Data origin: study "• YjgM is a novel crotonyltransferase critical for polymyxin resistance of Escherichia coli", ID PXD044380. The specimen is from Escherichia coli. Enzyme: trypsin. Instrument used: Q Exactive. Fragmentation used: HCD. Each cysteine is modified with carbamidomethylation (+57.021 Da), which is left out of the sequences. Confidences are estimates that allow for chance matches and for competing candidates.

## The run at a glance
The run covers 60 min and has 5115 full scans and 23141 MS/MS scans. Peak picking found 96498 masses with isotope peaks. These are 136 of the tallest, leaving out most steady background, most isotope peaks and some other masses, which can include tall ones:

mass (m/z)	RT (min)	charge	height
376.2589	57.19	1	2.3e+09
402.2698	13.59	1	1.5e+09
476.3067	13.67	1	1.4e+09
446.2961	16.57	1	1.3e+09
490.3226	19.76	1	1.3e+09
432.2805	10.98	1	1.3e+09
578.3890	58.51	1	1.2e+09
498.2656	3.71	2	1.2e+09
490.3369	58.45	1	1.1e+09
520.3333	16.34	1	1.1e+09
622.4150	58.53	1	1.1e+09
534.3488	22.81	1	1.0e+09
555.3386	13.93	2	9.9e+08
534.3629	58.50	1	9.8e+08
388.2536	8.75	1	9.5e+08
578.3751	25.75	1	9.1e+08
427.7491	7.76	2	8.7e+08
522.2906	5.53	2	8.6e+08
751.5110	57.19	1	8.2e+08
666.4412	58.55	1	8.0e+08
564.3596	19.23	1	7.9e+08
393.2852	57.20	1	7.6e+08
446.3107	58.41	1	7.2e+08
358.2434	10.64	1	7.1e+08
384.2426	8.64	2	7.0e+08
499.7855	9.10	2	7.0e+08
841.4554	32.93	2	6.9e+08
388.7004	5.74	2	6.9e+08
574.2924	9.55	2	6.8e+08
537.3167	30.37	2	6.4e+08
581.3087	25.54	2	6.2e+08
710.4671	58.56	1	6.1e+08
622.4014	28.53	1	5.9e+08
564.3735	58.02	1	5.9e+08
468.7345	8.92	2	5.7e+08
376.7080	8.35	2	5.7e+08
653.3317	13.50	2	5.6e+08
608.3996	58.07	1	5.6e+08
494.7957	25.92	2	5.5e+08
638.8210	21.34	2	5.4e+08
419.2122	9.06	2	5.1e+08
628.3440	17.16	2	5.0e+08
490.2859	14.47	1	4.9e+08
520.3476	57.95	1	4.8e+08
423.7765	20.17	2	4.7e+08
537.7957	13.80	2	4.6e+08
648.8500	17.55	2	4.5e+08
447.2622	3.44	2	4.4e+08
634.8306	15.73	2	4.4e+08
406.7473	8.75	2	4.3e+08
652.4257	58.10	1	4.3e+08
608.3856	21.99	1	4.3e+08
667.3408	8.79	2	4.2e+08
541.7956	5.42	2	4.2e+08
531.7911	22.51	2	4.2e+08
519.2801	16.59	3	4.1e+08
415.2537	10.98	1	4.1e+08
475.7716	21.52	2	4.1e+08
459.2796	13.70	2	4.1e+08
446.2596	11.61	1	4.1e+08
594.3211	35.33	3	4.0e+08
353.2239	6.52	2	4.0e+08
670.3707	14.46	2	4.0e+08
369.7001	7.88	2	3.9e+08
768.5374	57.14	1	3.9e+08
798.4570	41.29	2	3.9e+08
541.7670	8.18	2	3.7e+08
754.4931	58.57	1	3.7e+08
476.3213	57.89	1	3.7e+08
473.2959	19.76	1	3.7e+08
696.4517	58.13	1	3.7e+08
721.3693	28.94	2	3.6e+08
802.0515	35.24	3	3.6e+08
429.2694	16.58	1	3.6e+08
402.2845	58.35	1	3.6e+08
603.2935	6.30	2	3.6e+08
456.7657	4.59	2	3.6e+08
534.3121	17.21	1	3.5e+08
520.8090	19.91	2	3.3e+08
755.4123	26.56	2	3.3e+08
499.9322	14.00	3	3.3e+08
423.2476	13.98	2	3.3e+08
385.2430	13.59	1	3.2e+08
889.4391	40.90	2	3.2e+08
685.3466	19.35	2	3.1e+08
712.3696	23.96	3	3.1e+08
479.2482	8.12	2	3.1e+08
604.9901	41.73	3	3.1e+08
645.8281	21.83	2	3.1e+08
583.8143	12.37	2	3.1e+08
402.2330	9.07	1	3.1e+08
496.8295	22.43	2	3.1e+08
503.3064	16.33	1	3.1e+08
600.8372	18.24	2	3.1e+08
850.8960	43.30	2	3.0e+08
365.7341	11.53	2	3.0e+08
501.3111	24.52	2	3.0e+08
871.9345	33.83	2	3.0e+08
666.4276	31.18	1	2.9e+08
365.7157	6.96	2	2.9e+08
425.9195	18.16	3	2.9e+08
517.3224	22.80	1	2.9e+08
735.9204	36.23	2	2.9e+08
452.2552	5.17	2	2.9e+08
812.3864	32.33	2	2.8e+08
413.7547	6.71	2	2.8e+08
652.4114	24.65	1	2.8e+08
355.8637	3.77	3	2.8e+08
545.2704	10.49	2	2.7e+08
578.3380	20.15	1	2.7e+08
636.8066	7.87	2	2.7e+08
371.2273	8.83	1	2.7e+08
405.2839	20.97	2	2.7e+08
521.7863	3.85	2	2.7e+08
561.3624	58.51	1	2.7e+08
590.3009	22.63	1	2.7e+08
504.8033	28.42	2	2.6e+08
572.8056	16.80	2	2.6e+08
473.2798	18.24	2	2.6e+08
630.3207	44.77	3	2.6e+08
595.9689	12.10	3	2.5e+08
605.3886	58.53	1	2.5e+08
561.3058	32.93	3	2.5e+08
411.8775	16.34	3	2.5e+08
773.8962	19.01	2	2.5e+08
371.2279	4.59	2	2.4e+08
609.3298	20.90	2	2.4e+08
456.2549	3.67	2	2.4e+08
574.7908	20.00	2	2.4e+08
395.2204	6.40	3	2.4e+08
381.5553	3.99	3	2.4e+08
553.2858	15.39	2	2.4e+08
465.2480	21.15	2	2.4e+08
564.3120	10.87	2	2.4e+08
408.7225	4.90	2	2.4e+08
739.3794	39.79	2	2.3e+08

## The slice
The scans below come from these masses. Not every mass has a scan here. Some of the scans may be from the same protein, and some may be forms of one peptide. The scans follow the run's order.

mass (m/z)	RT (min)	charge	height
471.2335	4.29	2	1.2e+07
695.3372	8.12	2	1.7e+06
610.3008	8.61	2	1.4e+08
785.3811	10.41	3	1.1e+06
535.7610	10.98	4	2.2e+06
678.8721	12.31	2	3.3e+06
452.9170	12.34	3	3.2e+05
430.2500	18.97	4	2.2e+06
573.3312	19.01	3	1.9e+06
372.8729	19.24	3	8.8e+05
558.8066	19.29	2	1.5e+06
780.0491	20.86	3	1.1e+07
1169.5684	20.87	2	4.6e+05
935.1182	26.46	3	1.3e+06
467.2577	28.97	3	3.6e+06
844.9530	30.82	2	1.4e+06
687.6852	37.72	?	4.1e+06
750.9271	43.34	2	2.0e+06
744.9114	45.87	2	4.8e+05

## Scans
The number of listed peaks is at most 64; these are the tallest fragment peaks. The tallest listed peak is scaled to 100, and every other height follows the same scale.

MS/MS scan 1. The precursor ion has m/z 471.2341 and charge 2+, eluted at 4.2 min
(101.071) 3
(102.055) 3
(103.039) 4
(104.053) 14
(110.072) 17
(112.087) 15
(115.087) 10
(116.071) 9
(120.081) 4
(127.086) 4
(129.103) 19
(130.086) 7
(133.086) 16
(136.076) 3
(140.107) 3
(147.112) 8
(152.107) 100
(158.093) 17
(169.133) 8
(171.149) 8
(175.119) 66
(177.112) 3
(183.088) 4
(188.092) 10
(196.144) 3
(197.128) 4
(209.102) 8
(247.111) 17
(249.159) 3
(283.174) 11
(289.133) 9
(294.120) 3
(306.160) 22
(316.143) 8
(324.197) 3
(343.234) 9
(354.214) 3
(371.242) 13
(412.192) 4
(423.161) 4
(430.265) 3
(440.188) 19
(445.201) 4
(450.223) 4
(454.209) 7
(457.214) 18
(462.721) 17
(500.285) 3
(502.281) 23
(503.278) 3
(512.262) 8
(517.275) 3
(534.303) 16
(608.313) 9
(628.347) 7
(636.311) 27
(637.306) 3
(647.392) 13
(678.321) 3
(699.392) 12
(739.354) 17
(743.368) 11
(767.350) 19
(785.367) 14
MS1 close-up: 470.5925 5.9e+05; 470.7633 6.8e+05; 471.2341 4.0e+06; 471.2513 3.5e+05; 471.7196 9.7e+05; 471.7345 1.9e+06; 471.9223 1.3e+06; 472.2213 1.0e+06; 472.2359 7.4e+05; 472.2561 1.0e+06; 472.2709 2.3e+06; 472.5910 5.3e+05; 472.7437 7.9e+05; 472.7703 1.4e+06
Hits: unidentified

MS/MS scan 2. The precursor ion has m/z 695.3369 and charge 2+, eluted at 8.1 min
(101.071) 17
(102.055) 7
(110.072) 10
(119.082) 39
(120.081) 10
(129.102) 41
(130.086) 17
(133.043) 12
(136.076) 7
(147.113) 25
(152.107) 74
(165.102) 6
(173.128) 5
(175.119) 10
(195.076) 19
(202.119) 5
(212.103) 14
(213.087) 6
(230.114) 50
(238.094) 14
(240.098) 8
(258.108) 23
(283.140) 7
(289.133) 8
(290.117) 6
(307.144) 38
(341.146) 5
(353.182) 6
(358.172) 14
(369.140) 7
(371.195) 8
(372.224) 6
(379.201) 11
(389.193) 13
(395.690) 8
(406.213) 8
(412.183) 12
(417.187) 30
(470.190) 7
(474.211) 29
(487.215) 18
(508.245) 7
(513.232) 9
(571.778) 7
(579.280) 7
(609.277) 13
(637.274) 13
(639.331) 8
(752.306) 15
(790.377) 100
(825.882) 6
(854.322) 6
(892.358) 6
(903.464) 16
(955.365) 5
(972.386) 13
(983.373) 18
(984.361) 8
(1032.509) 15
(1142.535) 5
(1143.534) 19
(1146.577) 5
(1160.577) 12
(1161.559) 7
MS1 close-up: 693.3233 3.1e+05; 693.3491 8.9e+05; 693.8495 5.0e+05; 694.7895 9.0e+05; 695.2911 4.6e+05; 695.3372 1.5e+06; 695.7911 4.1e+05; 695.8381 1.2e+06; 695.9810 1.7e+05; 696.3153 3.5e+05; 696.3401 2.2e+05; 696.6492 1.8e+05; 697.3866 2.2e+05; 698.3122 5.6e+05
Hits: {"TQQEIPNAETMK": "99%"}
Protein: Uridine phosphorylase (udp, P12758)
Annotation: 147.113 y1; 379.201 y3; 508.245 y4; 579.280 y5; 790.377 y7; 395.690 y7^2; 903.464 y8; 1032.509 y9; 230.114 b2; 358.172 b3; 487.215 b4; 129.102 y1-H2O; 130.086 y1-NH3; 1143.534 y10-NH3; 571.778 y10-H2O^2; 212.103 b2-H2O; 213.087 b2-NH3; 341.146 b3-NH3; 470.190 b4-NH3; 202.119 a2; 283.140 internal PNA; 353.182 internal QEI-H2O; 371.195 internal QEI; 412.183 internal PNAE; 513.232 internal PNAET; 101.071 imm(Q); 102.055 imm(E)

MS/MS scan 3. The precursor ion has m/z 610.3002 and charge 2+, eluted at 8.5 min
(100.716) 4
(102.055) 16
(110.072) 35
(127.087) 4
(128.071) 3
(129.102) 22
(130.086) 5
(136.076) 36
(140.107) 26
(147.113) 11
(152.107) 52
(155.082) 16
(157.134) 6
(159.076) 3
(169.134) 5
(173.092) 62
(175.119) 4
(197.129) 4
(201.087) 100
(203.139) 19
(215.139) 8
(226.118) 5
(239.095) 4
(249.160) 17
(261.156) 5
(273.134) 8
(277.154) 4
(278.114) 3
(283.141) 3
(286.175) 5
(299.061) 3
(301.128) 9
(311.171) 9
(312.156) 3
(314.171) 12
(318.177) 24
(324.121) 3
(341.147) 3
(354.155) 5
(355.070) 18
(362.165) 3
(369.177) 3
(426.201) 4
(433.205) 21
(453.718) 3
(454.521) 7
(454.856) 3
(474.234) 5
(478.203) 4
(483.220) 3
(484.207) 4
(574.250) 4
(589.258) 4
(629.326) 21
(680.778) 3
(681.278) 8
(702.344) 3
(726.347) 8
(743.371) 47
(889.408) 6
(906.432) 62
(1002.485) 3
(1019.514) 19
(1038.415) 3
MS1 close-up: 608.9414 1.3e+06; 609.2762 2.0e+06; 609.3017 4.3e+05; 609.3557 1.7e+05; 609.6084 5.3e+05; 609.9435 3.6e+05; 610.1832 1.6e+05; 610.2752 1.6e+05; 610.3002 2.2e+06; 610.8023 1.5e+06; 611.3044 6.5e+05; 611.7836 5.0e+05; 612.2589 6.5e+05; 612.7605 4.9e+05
Hits: none found

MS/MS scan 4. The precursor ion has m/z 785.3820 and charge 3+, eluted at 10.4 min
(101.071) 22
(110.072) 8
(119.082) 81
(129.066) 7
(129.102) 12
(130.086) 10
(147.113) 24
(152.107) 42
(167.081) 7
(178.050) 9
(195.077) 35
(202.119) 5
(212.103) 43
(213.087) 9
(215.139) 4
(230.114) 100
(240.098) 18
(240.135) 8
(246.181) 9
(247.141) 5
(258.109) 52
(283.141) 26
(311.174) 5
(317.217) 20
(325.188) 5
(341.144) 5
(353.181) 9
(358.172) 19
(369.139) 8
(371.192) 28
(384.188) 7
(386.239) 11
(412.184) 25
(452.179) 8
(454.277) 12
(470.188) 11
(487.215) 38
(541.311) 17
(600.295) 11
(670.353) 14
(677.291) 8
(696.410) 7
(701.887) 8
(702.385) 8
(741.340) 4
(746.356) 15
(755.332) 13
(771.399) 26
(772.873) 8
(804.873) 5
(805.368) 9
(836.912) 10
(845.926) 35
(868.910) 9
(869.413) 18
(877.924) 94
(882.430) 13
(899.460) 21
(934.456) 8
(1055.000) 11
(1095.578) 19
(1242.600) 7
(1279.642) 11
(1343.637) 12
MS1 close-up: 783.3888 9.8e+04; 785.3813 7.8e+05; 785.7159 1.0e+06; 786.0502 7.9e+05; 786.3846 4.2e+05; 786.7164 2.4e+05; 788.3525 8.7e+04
Against scan 2, this peptide measures about 964.46 Da heavier. Recurring here: scan 2's b2, b3, b4 and y1. Shifted by that mass, divided by the ion's charge: that scan's y7^2 to 877.924 (y15^2 here).
Hits: {"TQQEIPNAETM(+15.99)K(+68.03)QTESHAVK": "99%"}
Protein: Uridine phosphorylase (udp, P12758)
Annotation: 147.113 y1; 246.181 y2; 317.217 y3; 454.277 y4; 541.311 y5; 670.353 y6; 771.399 y7; 899.460 y8; 1095.578 y9; 1242.600 y10; 877.924 y15^2; 934.456 y16^2; 230.114 b2; 358.172 b3; 487.215 b4; 600.295 b5; 882.430 b8; 129.102 y1-H2O; 130.086 y1-NH3; 845.926 y15-CH4SO^2; 868.910 y15-H2O^2; 869.413 y15-NH3^2; 212.103 b2-H2O; 213.087 b2-NH3; 341.144 b3-NH3; 470.188 b4-NH3; 202.119 a2; 240.098 internal QE-H2O; 258.109 internal QE; 283.141 internal PNA; 325.188 internal K(+68.03)Q; 353.181 internal QEI-H2O; 371.192 internal QEI; 412.184 internal PNAE; 101.071 imm(Q); 110.072 imm(H)

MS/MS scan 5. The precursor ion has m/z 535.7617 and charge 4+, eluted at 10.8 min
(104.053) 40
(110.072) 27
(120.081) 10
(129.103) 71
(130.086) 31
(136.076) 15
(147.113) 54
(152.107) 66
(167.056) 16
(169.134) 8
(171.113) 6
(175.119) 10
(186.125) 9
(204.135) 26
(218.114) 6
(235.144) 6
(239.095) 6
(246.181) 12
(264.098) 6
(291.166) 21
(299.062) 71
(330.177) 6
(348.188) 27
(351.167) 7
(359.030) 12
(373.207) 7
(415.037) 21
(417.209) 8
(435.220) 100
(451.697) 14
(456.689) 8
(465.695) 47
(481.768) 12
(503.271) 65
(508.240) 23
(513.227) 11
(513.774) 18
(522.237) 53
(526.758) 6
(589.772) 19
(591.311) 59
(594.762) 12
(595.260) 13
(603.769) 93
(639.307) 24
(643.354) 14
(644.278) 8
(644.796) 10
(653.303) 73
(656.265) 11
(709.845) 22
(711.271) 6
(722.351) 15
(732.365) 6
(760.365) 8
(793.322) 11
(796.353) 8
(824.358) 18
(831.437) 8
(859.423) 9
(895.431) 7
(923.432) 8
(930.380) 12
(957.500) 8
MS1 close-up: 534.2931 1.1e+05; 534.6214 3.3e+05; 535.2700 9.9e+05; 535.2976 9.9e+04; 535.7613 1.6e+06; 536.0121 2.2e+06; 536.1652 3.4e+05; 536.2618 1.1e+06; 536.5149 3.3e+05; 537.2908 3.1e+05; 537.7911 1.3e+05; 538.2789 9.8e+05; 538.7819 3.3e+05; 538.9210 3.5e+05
Hits: {"STTNHDHHIYVLMGVSGSGK": "99%"}
Protein: Thermoresistant gluconokinase (gntK, P46859)
Annotation: 147.113 y1; 204.135 y2; 291.166 y3; 348.188 y4; 435.220 y5; 218.114 y5^2; 591.311 y7; 722.351 y8; 656.265 b6; 793.322 b7; 930.380 b8; 465.695 b8^2; 522.237 b9^2; 603.769 b10^2; 653.303 b11^2; 709.845 b12^2; 129.103 y1-H2O; 130.086 y1-NH3; 186.125 y2-H2O; 330.177 y4-H2O; 417.209 y5-H2O; 456.689 b8-H2O^2; 513.227 b9-H2O^2; 594.762 b10-H2O^2; 595.260 b10-NH3^2; 644.796 b11-NH3^2; 104.053 imm(M); 110.072 imm(H); 136.076 imm(Y)

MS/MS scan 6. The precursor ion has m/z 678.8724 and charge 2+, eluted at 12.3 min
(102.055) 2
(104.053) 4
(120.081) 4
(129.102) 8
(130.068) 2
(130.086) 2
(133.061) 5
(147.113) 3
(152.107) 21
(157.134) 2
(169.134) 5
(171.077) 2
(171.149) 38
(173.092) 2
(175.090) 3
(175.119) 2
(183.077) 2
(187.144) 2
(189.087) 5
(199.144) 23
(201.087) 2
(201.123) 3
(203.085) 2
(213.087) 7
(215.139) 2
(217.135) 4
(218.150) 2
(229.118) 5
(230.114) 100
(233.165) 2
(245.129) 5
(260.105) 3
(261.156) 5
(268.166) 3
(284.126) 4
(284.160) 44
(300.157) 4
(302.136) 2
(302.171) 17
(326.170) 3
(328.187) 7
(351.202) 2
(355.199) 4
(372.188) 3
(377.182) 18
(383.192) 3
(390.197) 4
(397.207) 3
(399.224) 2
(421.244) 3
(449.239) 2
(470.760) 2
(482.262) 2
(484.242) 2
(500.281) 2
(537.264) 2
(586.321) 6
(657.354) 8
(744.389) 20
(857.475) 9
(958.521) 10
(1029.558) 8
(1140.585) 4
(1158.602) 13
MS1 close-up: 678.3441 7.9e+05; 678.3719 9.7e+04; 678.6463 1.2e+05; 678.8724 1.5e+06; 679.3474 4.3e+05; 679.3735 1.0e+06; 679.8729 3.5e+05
Hits: {"VVEATLSAK(+68.03)ENK": "99%"}
Protein: Dihydropteroate synthase (folP, P0AC13)
Annotation: 147.113 y1; 261.156 y2; 390.197 y3; 586.321 y4; 657.354 y5; 744.389 y6; 857.475 y7; 958.521 y8; 1029.558 y9; 1158.602 y10; 199.144 b2; 328.187 b3; 399.224 b4; 129.102 y1-H2O; 130.086 y1-NH3; 372.188 y3-H2O; 470.760 y8-H2O^2; 1140.585 y10-H2O; 482.262 b5-H2O; 171.149 a2; 284.126 internal EAT-H2O; 284.160 internal TLS-H2O; 300.157 internal VEA; 302.136 internal EAT; 302.171 internal TLS; 355.199 internal SAK(+68.03); 397.207 internal AK(+68.03)E; 484.242 internal SAK(+68.03)E; 102.055 imm(E)

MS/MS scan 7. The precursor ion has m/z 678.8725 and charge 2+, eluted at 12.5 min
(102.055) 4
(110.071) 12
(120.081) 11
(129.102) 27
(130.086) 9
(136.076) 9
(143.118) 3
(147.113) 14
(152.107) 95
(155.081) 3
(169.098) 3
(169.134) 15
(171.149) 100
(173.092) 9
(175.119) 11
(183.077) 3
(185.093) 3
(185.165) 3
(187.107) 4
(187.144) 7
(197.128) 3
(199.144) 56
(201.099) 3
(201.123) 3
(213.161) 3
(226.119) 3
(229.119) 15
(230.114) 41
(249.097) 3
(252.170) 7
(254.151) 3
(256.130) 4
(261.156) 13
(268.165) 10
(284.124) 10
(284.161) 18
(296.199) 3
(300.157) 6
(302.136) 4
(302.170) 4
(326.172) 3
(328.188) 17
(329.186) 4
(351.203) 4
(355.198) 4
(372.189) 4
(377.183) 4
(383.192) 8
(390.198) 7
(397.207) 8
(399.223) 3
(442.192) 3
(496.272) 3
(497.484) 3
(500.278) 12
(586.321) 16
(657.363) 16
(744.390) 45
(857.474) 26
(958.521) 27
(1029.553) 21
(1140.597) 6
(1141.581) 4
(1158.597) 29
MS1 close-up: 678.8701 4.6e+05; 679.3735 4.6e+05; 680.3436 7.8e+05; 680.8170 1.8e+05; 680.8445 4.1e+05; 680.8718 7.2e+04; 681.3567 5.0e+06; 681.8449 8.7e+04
The same precursor as scan 6 and at about the same time. Recurring here: scan 6's y3, y4, y5, y6, y7, y8, y9 and y10.
Hits: {"VVEATLSAK(+68.03)ENK": "99%"}
Protein: Dihydropteroate synthase (folP, P0AC13)
Annotation: 147.113 y1; 261.156 y2; 390.198 y3; 586.321 y4; 657.363 y5; 744.390 y6; 857.474 y7; 958.521 y8; 1029.553 y9; 1158.597 y10; 199.144 b2; 328.188 b3; 399.223 b4; 129.102 y1-H2O; 130.086 y1-NH3; 372.189 y3-H2O; 1140.597 y10-H2O; 1141.581 y10-NH3; 171.149 a2; 155.081 internal AT-H2O; 173.092 internal AT; 201.123 internal LS; 229.119 internal VE; 268.165 internal AK(+68.03); 284.124 internal EAT-H2O; 284.161 internal TLS-H2O; 300.157 internal VEA; 302.136 internal EAT; 302.170 internal TLS; 326.172 internal K(+68.03)E; 355.198 internal SAK(+68.03); 397.207 internal AK(+68.03)E; 102.055 imm(E)

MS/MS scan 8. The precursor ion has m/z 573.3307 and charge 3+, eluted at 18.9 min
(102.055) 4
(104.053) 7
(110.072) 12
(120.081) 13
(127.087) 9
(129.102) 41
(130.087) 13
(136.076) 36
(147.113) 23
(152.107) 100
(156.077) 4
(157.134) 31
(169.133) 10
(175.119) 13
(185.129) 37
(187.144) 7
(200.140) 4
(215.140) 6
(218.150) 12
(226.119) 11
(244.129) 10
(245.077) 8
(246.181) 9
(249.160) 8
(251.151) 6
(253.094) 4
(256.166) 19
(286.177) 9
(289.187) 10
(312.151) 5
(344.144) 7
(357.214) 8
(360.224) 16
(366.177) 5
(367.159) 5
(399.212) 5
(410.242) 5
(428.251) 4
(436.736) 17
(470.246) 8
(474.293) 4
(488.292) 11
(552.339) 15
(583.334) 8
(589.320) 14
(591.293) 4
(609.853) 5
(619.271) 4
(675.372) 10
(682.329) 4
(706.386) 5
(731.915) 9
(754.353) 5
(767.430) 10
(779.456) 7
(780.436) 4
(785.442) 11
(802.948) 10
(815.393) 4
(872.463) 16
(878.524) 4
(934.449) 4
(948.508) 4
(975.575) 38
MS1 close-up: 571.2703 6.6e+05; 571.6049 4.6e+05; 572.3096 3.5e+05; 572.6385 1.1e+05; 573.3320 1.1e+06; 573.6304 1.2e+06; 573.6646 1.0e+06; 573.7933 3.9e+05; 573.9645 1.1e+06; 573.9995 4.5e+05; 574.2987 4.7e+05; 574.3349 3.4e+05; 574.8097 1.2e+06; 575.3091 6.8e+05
Hits: {"IAALMDKPVK(+68.03)LASHR": "99%"}
Protein: Uridine phosphorylase (udp, P12758)
Annotation: 175.119 y1; 399.212 y3; 470.246 y4; 583.334 y5; 779.456 y6; 878.524 y7; 975.575 y8; 488.292 y8^2; 552.339 y9^2; 609.853 y10^2; 675.372 y11^2; 731.915 y12^2; 767.430 y13^2; 802.948 y14^2; 185.129 b2; 256.166 b3; 157.134 a2; 104.053 imm(M); 110.072 imm(H)

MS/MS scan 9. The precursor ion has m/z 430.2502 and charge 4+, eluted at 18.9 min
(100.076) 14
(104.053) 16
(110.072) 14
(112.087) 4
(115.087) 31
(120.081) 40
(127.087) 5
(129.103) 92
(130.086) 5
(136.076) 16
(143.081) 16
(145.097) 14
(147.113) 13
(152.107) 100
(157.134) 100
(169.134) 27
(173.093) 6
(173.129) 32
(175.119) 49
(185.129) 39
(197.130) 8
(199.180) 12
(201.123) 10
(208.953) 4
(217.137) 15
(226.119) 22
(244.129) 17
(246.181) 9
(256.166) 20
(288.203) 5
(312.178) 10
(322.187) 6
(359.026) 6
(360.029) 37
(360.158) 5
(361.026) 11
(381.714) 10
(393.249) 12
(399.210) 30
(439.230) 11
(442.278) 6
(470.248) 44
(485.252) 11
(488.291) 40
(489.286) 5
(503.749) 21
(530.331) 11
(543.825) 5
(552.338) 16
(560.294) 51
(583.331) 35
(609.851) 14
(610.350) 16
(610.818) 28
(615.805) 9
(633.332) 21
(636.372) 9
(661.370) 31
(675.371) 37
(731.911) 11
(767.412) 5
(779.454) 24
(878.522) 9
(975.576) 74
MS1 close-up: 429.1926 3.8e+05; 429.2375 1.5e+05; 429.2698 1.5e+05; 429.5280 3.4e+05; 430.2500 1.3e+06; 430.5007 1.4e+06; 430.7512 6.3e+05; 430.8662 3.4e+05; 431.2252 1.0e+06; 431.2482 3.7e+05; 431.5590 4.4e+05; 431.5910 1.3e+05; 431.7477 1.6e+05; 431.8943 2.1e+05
The same neutral mass as scan 8, at another charge and at about the same time. The peaks in common include scan 8's y6, y7, y8, y8^2, y9^2, y10^2, y11^2 and y12^2.
Hits: {"IAALMDKPVK(+68.03)LASHR": "99%"}
Protein: Uridine phosphorylase (udp, P12758)
Annotation: 175.119 y1; 312.178 y2; 399.210 y3; 470.248 y4; 583.331 y5; 779.454 y6; 878.522 y7; 975.576 y8; 488.291 y8^2; 552.338 y9^2; 609.851 y10^2; 675.371 y11^2; 731.911 y12^2; 185.129 b2; 256.166 b3; 381.714 y6-NH3^2; 543.825 y9-NH3^2; 157.134 a2; 115.087 internal AA-CO; 143.081 internal AA; 169.134 internal PV-CO; 197.130 internal PV; 244.129 internal DK; 360.158 internal LMD; 393.249 internal PVK(+68.03); 104.053 imm(M); 110.072 imm(H); 112.087 imm(R-NH3); 610.350 y10^2 13C

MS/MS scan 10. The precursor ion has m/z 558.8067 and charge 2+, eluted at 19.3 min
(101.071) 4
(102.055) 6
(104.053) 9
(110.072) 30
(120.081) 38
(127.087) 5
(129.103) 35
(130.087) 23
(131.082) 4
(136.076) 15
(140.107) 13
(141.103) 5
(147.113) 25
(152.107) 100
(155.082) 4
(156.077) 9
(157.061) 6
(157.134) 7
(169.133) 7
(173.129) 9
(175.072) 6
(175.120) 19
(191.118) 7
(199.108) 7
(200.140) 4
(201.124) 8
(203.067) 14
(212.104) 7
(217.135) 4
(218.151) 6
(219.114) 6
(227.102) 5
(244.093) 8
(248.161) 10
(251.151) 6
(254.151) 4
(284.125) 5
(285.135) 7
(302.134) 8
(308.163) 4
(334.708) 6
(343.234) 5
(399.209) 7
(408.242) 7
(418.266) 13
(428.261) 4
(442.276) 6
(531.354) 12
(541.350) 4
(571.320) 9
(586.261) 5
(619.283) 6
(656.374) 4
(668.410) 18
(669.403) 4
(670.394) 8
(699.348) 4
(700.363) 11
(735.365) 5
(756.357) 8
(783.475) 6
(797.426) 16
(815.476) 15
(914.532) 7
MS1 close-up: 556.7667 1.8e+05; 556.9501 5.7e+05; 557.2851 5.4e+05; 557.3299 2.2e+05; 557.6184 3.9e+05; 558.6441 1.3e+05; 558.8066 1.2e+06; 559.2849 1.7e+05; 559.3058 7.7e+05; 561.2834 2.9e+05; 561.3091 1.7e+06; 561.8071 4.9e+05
Hits: {"SDVFHLGLTK": "99%"}
Protein: Uridine phosphorylase (udp, P12758)
Annotation: 147.113 y1; 248.161 y2; 418.266 y4; 531.354 y5; 668.410 y6; 334.708 y6^2; 815.476 y7; 408.242 y7^2; 203.067 b2; 302.134 b3; 586.261 b5; 699.348 b6; 129.103 y1-H2O; 130.087 y1-NH3; 343.234 y3-H2O; 284.125 b3-H2O; 175.072 a2; 110.072 imm(H); 120.081 imm(F)

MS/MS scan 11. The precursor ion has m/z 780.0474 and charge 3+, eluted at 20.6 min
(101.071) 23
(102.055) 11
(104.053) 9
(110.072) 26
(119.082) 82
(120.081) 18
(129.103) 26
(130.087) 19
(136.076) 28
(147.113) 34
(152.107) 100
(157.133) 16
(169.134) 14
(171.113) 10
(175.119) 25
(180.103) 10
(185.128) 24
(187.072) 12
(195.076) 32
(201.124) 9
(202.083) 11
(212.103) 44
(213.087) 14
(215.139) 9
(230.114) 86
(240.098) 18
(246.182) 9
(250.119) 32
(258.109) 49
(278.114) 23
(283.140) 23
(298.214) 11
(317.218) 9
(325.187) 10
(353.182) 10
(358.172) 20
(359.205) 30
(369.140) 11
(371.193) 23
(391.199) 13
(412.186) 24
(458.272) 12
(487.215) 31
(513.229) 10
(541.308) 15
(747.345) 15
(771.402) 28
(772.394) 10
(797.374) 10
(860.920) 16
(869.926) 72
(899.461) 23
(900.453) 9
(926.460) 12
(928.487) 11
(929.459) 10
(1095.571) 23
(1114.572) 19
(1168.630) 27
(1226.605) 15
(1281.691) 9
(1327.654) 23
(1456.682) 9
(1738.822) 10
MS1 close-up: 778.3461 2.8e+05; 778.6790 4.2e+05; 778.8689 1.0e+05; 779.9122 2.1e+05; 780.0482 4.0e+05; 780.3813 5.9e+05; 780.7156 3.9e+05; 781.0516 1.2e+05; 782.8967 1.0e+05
Relative to scan 4, the neutral mass is about 16.00 Da lighter. The peaks in common include that scan's b4, y1, y2, y3, y5, y7, y8 and y9. Moved by the same mass, divided by the ion's charge: that scan's y10 to 1226.605, y15^2 to 869.926, y16^2 to 926.460.
Hits: {"TQQEIPNAETMK(+68.03)QTESHAVK": "99%"}
Protein: Uridine phosphorylase (udp, P12758)
Annotation: 147.113 y1; 246.182 y2; 317.218 y3; 541.308 y5; 771.402 y7; 899.461 y8; 1095.571 y9; 1226.605 y10; 1327.654 y11; 1456.682 y12; 1738.822 y15; 869.926 y15^2; 926.460 y16^2; 230.114 b2; 358.172 b3; 487.215 b4; 129.103 y1-H2O; 130.087 y1-NH3; 860.920 y15-H2O^2; 212.103 b2-H2O; 213.087 b2-NH3; 283.140 internal PNA; 325.187 internal IPN; 353.182 internal QEI-H2O; 371.193 internal QEI; 412.186 internal PNAE; 513.229 internal PNAET; 101.071 imm(Q); 102.055 imm(E); 104.053 imm(M); 110.072 imm(H)

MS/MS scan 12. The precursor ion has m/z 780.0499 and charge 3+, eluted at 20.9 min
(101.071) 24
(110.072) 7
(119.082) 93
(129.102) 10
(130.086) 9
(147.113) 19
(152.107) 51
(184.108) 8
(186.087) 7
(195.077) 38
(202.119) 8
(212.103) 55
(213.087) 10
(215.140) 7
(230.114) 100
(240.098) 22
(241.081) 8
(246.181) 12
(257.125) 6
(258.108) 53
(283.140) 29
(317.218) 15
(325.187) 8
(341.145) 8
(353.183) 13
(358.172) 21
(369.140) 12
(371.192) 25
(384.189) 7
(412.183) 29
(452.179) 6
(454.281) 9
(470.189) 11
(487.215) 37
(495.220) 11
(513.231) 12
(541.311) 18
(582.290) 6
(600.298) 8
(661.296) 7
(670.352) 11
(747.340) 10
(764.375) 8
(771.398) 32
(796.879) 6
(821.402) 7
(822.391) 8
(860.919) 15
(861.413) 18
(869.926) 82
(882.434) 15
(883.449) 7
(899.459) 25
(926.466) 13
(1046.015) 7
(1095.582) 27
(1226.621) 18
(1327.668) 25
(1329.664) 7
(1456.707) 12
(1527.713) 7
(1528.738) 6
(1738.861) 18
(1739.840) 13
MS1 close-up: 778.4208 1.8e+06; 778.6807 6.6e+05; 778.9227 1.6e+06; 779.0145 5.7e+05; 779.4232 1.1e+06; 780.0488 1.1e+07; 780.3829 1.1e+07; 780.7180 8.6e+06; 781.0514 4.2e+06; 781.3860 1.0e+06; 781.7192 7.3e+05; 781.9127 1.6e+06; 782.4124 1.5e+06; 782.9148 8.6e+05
The same precursor as scan 11 and at about the same time. The peaks in common include that scan's y7, y8, y9, y10, y11, y12, y15^2 and y16^2.
Hits: {"TQQEIPNAETMK(+68.03)QTESHAVK": "99%"}
Protein: Uridine phosphorylase (udp, P12758)
Annotation: 147.113 y1; 246.181 y2; 317.218 y3; 454.281 y4; 541.311 y5; 670.352 y6; 771.398 y7; 899.459 y8; 1095.582 y9; 1226.621 y10; 1327.668 y11; 1456.707 y12; 764.375 y13^2; 821.402 y14^2; 869.926 y15^2; 926.466 y16^2; 230.114 b2; 358.172 b3; 487.215 b4; 600.298 b5; 882.434 b8; 129.102 y1-H2O; 130.086 y1-NH3; 860.919 y15-H2O^2; 861.413 y15-NH3^2; 1046.015 y18-H2O^2; 212.103 b2-H2O; 213.087 b2-NH3; 341.145 b3-NH3; 470.189 b4-NH3; 582.290 b5-H2O; 202.119 a2; 186.087 internal NA; 240.098 internal QE-H2O; 257.125 internal QQ; 258.108 internal QE; 283.140 internal PNA; 325.187 internal K(+68.03)Q; 353.183 internal QEI-H2O; 371.192 internal QEI; 412.183 internal PNAE; 513.231 internal PNAET; 101.071 imm(Q); 110.072 imm(H)

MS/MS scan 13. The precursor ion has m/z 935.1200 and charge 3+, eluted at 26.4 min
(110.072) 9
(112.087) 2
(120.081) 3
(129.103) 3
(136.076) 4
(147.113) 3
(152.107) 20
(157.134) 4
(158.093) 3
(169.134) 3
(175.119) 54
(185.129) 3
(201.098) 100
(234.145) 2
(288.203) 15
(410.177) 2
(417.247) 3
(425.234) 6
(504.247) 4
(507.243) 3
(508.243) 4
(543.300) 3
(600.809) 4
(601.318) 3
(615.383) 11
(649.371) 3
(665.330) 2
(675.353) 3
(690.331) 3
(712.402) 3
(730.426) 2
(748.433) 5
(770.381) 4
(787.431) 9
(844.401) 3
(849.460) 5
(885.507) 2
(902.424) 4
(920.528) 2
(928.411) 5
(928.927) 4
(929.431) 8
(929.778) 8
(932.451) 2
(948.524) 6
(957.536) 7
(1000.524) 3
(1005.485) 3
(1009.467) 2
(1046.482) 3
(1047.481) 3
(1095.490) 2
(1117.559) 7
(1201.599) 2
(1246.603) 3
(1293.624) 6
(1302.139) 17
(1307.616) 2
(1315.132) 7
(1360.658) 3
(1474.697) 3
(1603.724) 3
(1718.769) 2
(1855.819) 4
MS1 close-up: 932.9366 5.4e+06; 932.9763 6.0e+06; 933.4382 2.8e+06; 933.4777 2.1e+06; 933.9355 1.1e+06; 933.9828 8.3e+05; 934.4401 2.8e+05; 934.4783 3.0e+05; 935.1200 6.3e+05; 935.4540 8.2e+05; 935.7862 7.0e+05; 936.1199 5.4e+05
Hits: no reliable match

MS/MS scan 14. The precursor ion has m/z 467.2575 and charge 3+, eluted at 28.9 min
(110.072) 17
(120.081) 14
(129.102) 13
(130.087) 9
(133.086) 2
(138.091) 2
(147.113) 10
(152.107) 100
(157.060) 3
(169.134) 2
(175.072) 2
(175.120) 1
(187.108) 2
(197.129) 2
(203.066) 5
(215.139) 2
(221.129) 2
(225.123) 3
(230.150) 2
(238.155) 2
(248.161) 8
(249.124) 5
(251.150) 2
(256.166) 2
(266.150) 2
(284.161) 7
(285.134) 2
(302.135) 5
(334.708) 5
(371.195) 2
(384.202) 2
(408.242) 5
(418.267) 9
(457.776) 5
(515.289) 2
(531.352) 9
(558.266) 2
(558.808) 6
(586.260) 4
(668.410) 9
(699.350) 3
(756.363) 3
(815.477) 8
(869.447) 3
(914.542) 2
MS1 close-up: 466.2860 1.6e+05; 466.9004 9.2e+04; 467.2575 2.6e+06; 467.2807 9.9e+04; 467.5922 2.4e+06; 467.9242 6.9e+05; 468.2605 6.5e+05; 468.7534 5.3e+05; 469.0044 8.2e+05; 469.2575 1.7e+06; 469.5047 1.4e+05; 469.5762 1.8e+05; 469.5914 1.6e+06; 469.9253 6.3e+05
Against scan 10, this peptide measures about 283.15 Da heavier. Recurring here: that scan's y1, y2, y4, y5, y6, y6^2, y7 and y7^2.
Hits: {"SK(+68.03)SDVFHLGLTK": "99%"}
Protein: Uridine phosphorylase (udp, P12758)
Annotation: 147.113 y1; 248.161 y2; 418.267 y4; 531.352 y5; 668.410 y6; 334.708 y6^2; 815.477 y7; 408.242 y7^2; 914.542 y8; 457.776 y8^2; 515.289 y9^2; 558.808 y10^2; 284.161 b2; 371.195 b3; 129.102 y1-H2O; 130.087 y1-NH3; 230.150 y2-H2O; 266.150 b2-H2O; 256.166 a2; 175.072 internal SD-CO; 197.129 internal LT-H2O; 203.066 internal SD; 215.139 internal LT; 251.150 internal HL; 285.134 internal FH; 302.135 internal SDV; 384.202 internal VFH; 110.072 imm(H); 120.081 imm(F)

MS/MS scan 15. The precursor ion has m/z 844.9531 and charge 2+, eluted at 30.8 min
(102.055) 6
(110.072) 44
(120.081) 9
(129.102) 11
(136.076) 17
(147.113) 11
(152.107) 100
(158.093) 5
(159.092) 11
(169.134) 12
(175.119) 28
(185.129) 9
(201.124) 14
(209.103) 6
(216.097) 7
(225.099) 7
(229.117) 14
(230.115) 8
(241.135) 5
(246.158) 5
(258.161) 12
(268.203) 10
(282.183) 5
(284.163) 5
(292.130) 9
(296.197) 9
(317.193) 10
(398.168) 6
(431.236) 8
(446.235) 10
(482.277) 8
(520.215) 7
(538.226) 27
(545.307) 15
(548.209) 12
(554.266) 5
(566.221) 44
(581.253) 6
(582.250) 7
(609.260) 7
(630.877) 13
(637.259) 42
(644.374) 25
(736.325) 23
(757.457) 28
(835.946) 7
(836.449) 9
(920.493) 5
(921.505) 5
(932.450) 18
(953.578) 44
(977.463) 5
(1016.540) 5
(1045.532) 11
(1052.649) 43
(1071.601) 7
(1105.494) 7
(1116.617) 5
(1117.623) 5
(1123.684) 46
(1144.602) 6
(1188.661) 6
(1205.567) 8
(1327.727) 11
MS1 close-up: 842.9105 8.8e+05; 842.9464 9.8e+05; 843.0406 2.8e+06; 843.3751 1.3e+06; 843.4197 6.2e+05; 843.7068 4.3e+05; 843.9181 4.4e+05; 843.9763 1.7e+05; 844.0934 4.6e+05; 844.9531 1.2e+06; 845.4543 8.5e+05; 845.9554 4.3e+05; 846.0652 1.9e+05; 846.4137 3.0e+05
Hits: {"(-17.03)-QTESHAVK(+68.03)IVVEAAR": "99%"}
Protein: Uridine phosphorylase (udp, P12758)
Annotation: 175.119 y1; 246.158 y2; 317.193 y3; 446.235 y4; 545.307 y5; 644.374 y6; 757.457 y7; 953.578 y8; 1052.649 y9; 1123.684 y10; 630.877 y11^2; 566.221 b5; 637.259 b6; 736.325 b7; 932.450 b8; 1045.532 b9; 1144.602 b10; 158.093 y1-NH3; 548.209 b5-H2O; 538.226 a5; 609.260 a6; 835.946 precursor-H2O^2; 201.124 internal VE-CO; 209.103 internal HA; 225.099 internal SH; 229.117 internal VE; 268.203 internal VK(+68.03)-CO; 296.197 internal VK(+68.03); 102.055 imm(E); 110.072 imm(H); 836.449 precursor-H2O^2 13C

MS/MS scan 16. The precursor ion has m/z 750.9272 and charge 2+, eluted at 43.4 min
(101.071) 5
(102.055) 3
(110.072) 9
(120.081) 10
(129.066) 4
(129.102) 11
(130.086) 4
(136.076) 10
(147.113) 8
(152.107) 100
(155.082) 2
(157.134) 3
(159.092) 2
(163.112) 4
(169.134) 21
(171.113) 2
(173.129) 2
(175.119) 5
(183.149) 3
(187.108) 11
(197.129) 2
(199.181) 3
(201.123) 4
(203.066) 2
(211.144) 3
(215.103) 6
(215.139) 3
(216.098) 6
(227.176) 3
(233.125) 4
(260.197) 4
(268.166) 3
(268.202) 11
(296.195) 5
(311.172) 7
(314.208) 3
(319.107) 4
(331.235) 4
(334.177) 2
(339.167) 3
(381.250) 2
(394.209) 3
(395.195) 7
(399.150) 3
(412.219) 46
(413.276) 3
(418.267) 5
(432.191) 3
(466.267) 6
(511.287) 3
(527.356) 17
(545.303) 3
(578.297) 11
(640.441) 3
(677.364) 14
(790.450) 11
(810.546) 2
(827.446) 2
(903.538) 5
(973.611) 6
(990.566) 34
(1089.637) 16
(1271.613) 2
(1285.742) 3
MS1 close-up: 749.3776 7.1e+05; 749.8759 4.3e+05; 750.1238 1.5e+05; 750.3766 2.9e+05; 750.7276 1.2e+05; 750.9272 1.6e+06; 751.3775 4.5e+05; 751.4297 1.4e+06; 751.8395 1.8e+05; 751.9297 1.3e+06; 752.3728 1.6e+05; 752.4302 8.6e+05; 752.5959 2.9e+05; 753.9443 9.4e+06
Hits: {"TNK(+68.03)VSLIVCSALK": "99%"}
Protein: Thermoresistant gluconokinase (gntK, P46859)
Annotation: 147.113 y1; 260.197 y2; 331.235 y3; 418.267 y4; 578.297 y5; 677.364 y6; 790.450 y7; 903.538 y8; 990.566 y9; 1089.637 y10; 1285.742 y11; 216.098 b2; 412.219 b3; 511.287 b4; 129.102 y1-H2O; 130.086 y1-NH3; 314.208 y3-NH3; 394.209 b3-H2O; 395.195 b3-NH3; 319.107 internal CSA; 413.276 internal VSLI; 432.191 internal CSAL

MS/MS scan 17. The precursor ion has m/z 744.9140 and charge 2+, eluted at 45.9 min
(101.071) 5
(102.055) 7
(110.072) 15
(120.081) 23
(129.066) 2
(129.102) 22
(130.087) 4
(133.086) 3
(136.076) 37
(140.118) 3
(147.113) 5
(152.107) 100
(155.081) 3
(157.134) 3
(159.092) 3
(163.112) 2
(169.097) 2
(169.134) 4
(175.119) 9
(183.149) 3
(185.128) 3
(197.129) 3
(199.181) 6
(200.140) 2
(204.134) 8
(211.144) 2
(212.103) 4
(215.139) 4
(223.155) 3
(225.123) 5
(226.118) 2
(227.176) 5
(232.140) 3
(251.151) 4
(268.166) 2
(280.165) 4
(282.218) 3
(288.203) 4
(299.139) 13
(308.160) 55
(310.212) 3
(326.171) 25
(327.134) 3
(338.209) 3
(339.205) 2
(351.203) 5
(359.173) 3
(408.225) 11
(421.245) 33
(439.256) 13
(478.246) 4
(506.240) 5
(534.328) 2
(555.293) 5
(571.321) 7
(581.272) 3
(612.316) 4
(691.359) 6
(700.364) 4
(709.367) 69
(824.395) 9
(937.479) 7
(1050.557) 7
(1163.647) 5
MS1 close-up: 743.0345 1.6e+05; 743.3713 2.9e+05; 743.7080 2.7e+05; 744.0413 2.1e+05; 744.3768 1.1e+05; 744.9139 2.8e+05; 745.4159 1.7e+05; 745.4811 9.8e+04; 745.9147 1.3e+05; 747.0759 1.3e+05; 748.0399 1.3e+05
Hits: {"EK(+68.03)LLLDPGFGFGK": "90%"}
Protein: Dihydropteroate synthase (folP, P0AC13)
Annotation: 147.113 y1; 204.134 y2; 351.203 y3; 408.225 y4; 555.293 y5; 612.316 y6; 709.367 y7; 824.395 y8; 937.479 y9; 1050.557 y10; 1163.647 y11; 326.171 b2; 439.256 b3; 129.102 y1-H2O; 130.087 y1-NH3; 308.160 b2-H2O; 421.245 b3-H2O; 534.328 b4-H2O; 102.055 a1; 155.081 internal PG; 199.181 internal LL-CO; 227.176 internal LL; 282.218 internal K(+68.03)L-CO; 310.212 internal K(+68.03)L; 359.173 internal PGFG; 506.240 internal PGFGF; 120.081 imm(F)

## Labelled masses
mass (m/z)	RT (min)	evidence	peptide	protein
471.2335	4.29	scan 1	unknown	-
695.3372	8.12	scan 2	TQQEIPNAETMK	udp
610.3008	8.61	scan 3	unknown	-
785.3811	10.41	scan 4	TQQEIPNAETM(+15.99)K(+68.03)QTESHAVK	udp
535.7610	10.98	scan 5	STTNHDHHIYVLMGVSGSGK	gntK
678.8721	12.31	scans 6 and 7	VVEATLSAK(+68.03)ENK	folP
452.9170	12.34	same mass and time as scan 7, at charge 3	VVEATLSAK(+68.03)ENK	folP
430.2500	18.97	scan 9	IAALMDKPVK(+68.03)LASHR	udp
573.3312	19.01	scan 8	IAALMDKPVK(+68.03)LASHR	udp
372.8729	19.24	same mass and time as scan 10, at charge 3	SDVFHLGLTK	udp
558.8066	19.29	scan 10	SDVFHLGLTK	udp
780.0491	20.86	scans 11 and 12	TQQEIPNAETMK(+68.03)QTESHAVK	udp
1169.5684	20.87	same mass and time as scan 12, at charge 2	TQQEIPNAETMK(+68.03)QTESHAVK	udp
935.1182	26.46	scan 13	unknown	-
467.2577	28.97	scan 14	SK(+68.03)SDVFHLGLTK	udp
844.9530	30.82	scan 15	(-17.03)-QTESHAVK(+68.03)IVVEAAR	udp
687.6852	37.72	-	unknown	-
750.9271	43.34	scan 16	TNK(+68.03)VSLIVCSALK	gntK
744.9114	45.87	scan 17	EK(+68.03)LLLDPGFGFGK	folP

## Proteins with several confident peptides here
- Scans 2, 4, 8, 9, 10, 11, 12, 14 and 15: 6 peptides of Uridine phosphorylase (udp, P12758). These scans cover residues 2-13, 34-48 and 224-250 of its 253 residues.
- Scans 5 and 16: 2 peptides of Thermoresistant gluconokinase (gntK, P46859). These scans cover residues 2-21 and 79-91 of its 175 residues.
- Scans 6, 7 and 17: 2 peptides of Dihydropteroate synthase (folP, P0AC13). These scans cover residues 180-192 and 268-279 of its 282 residues.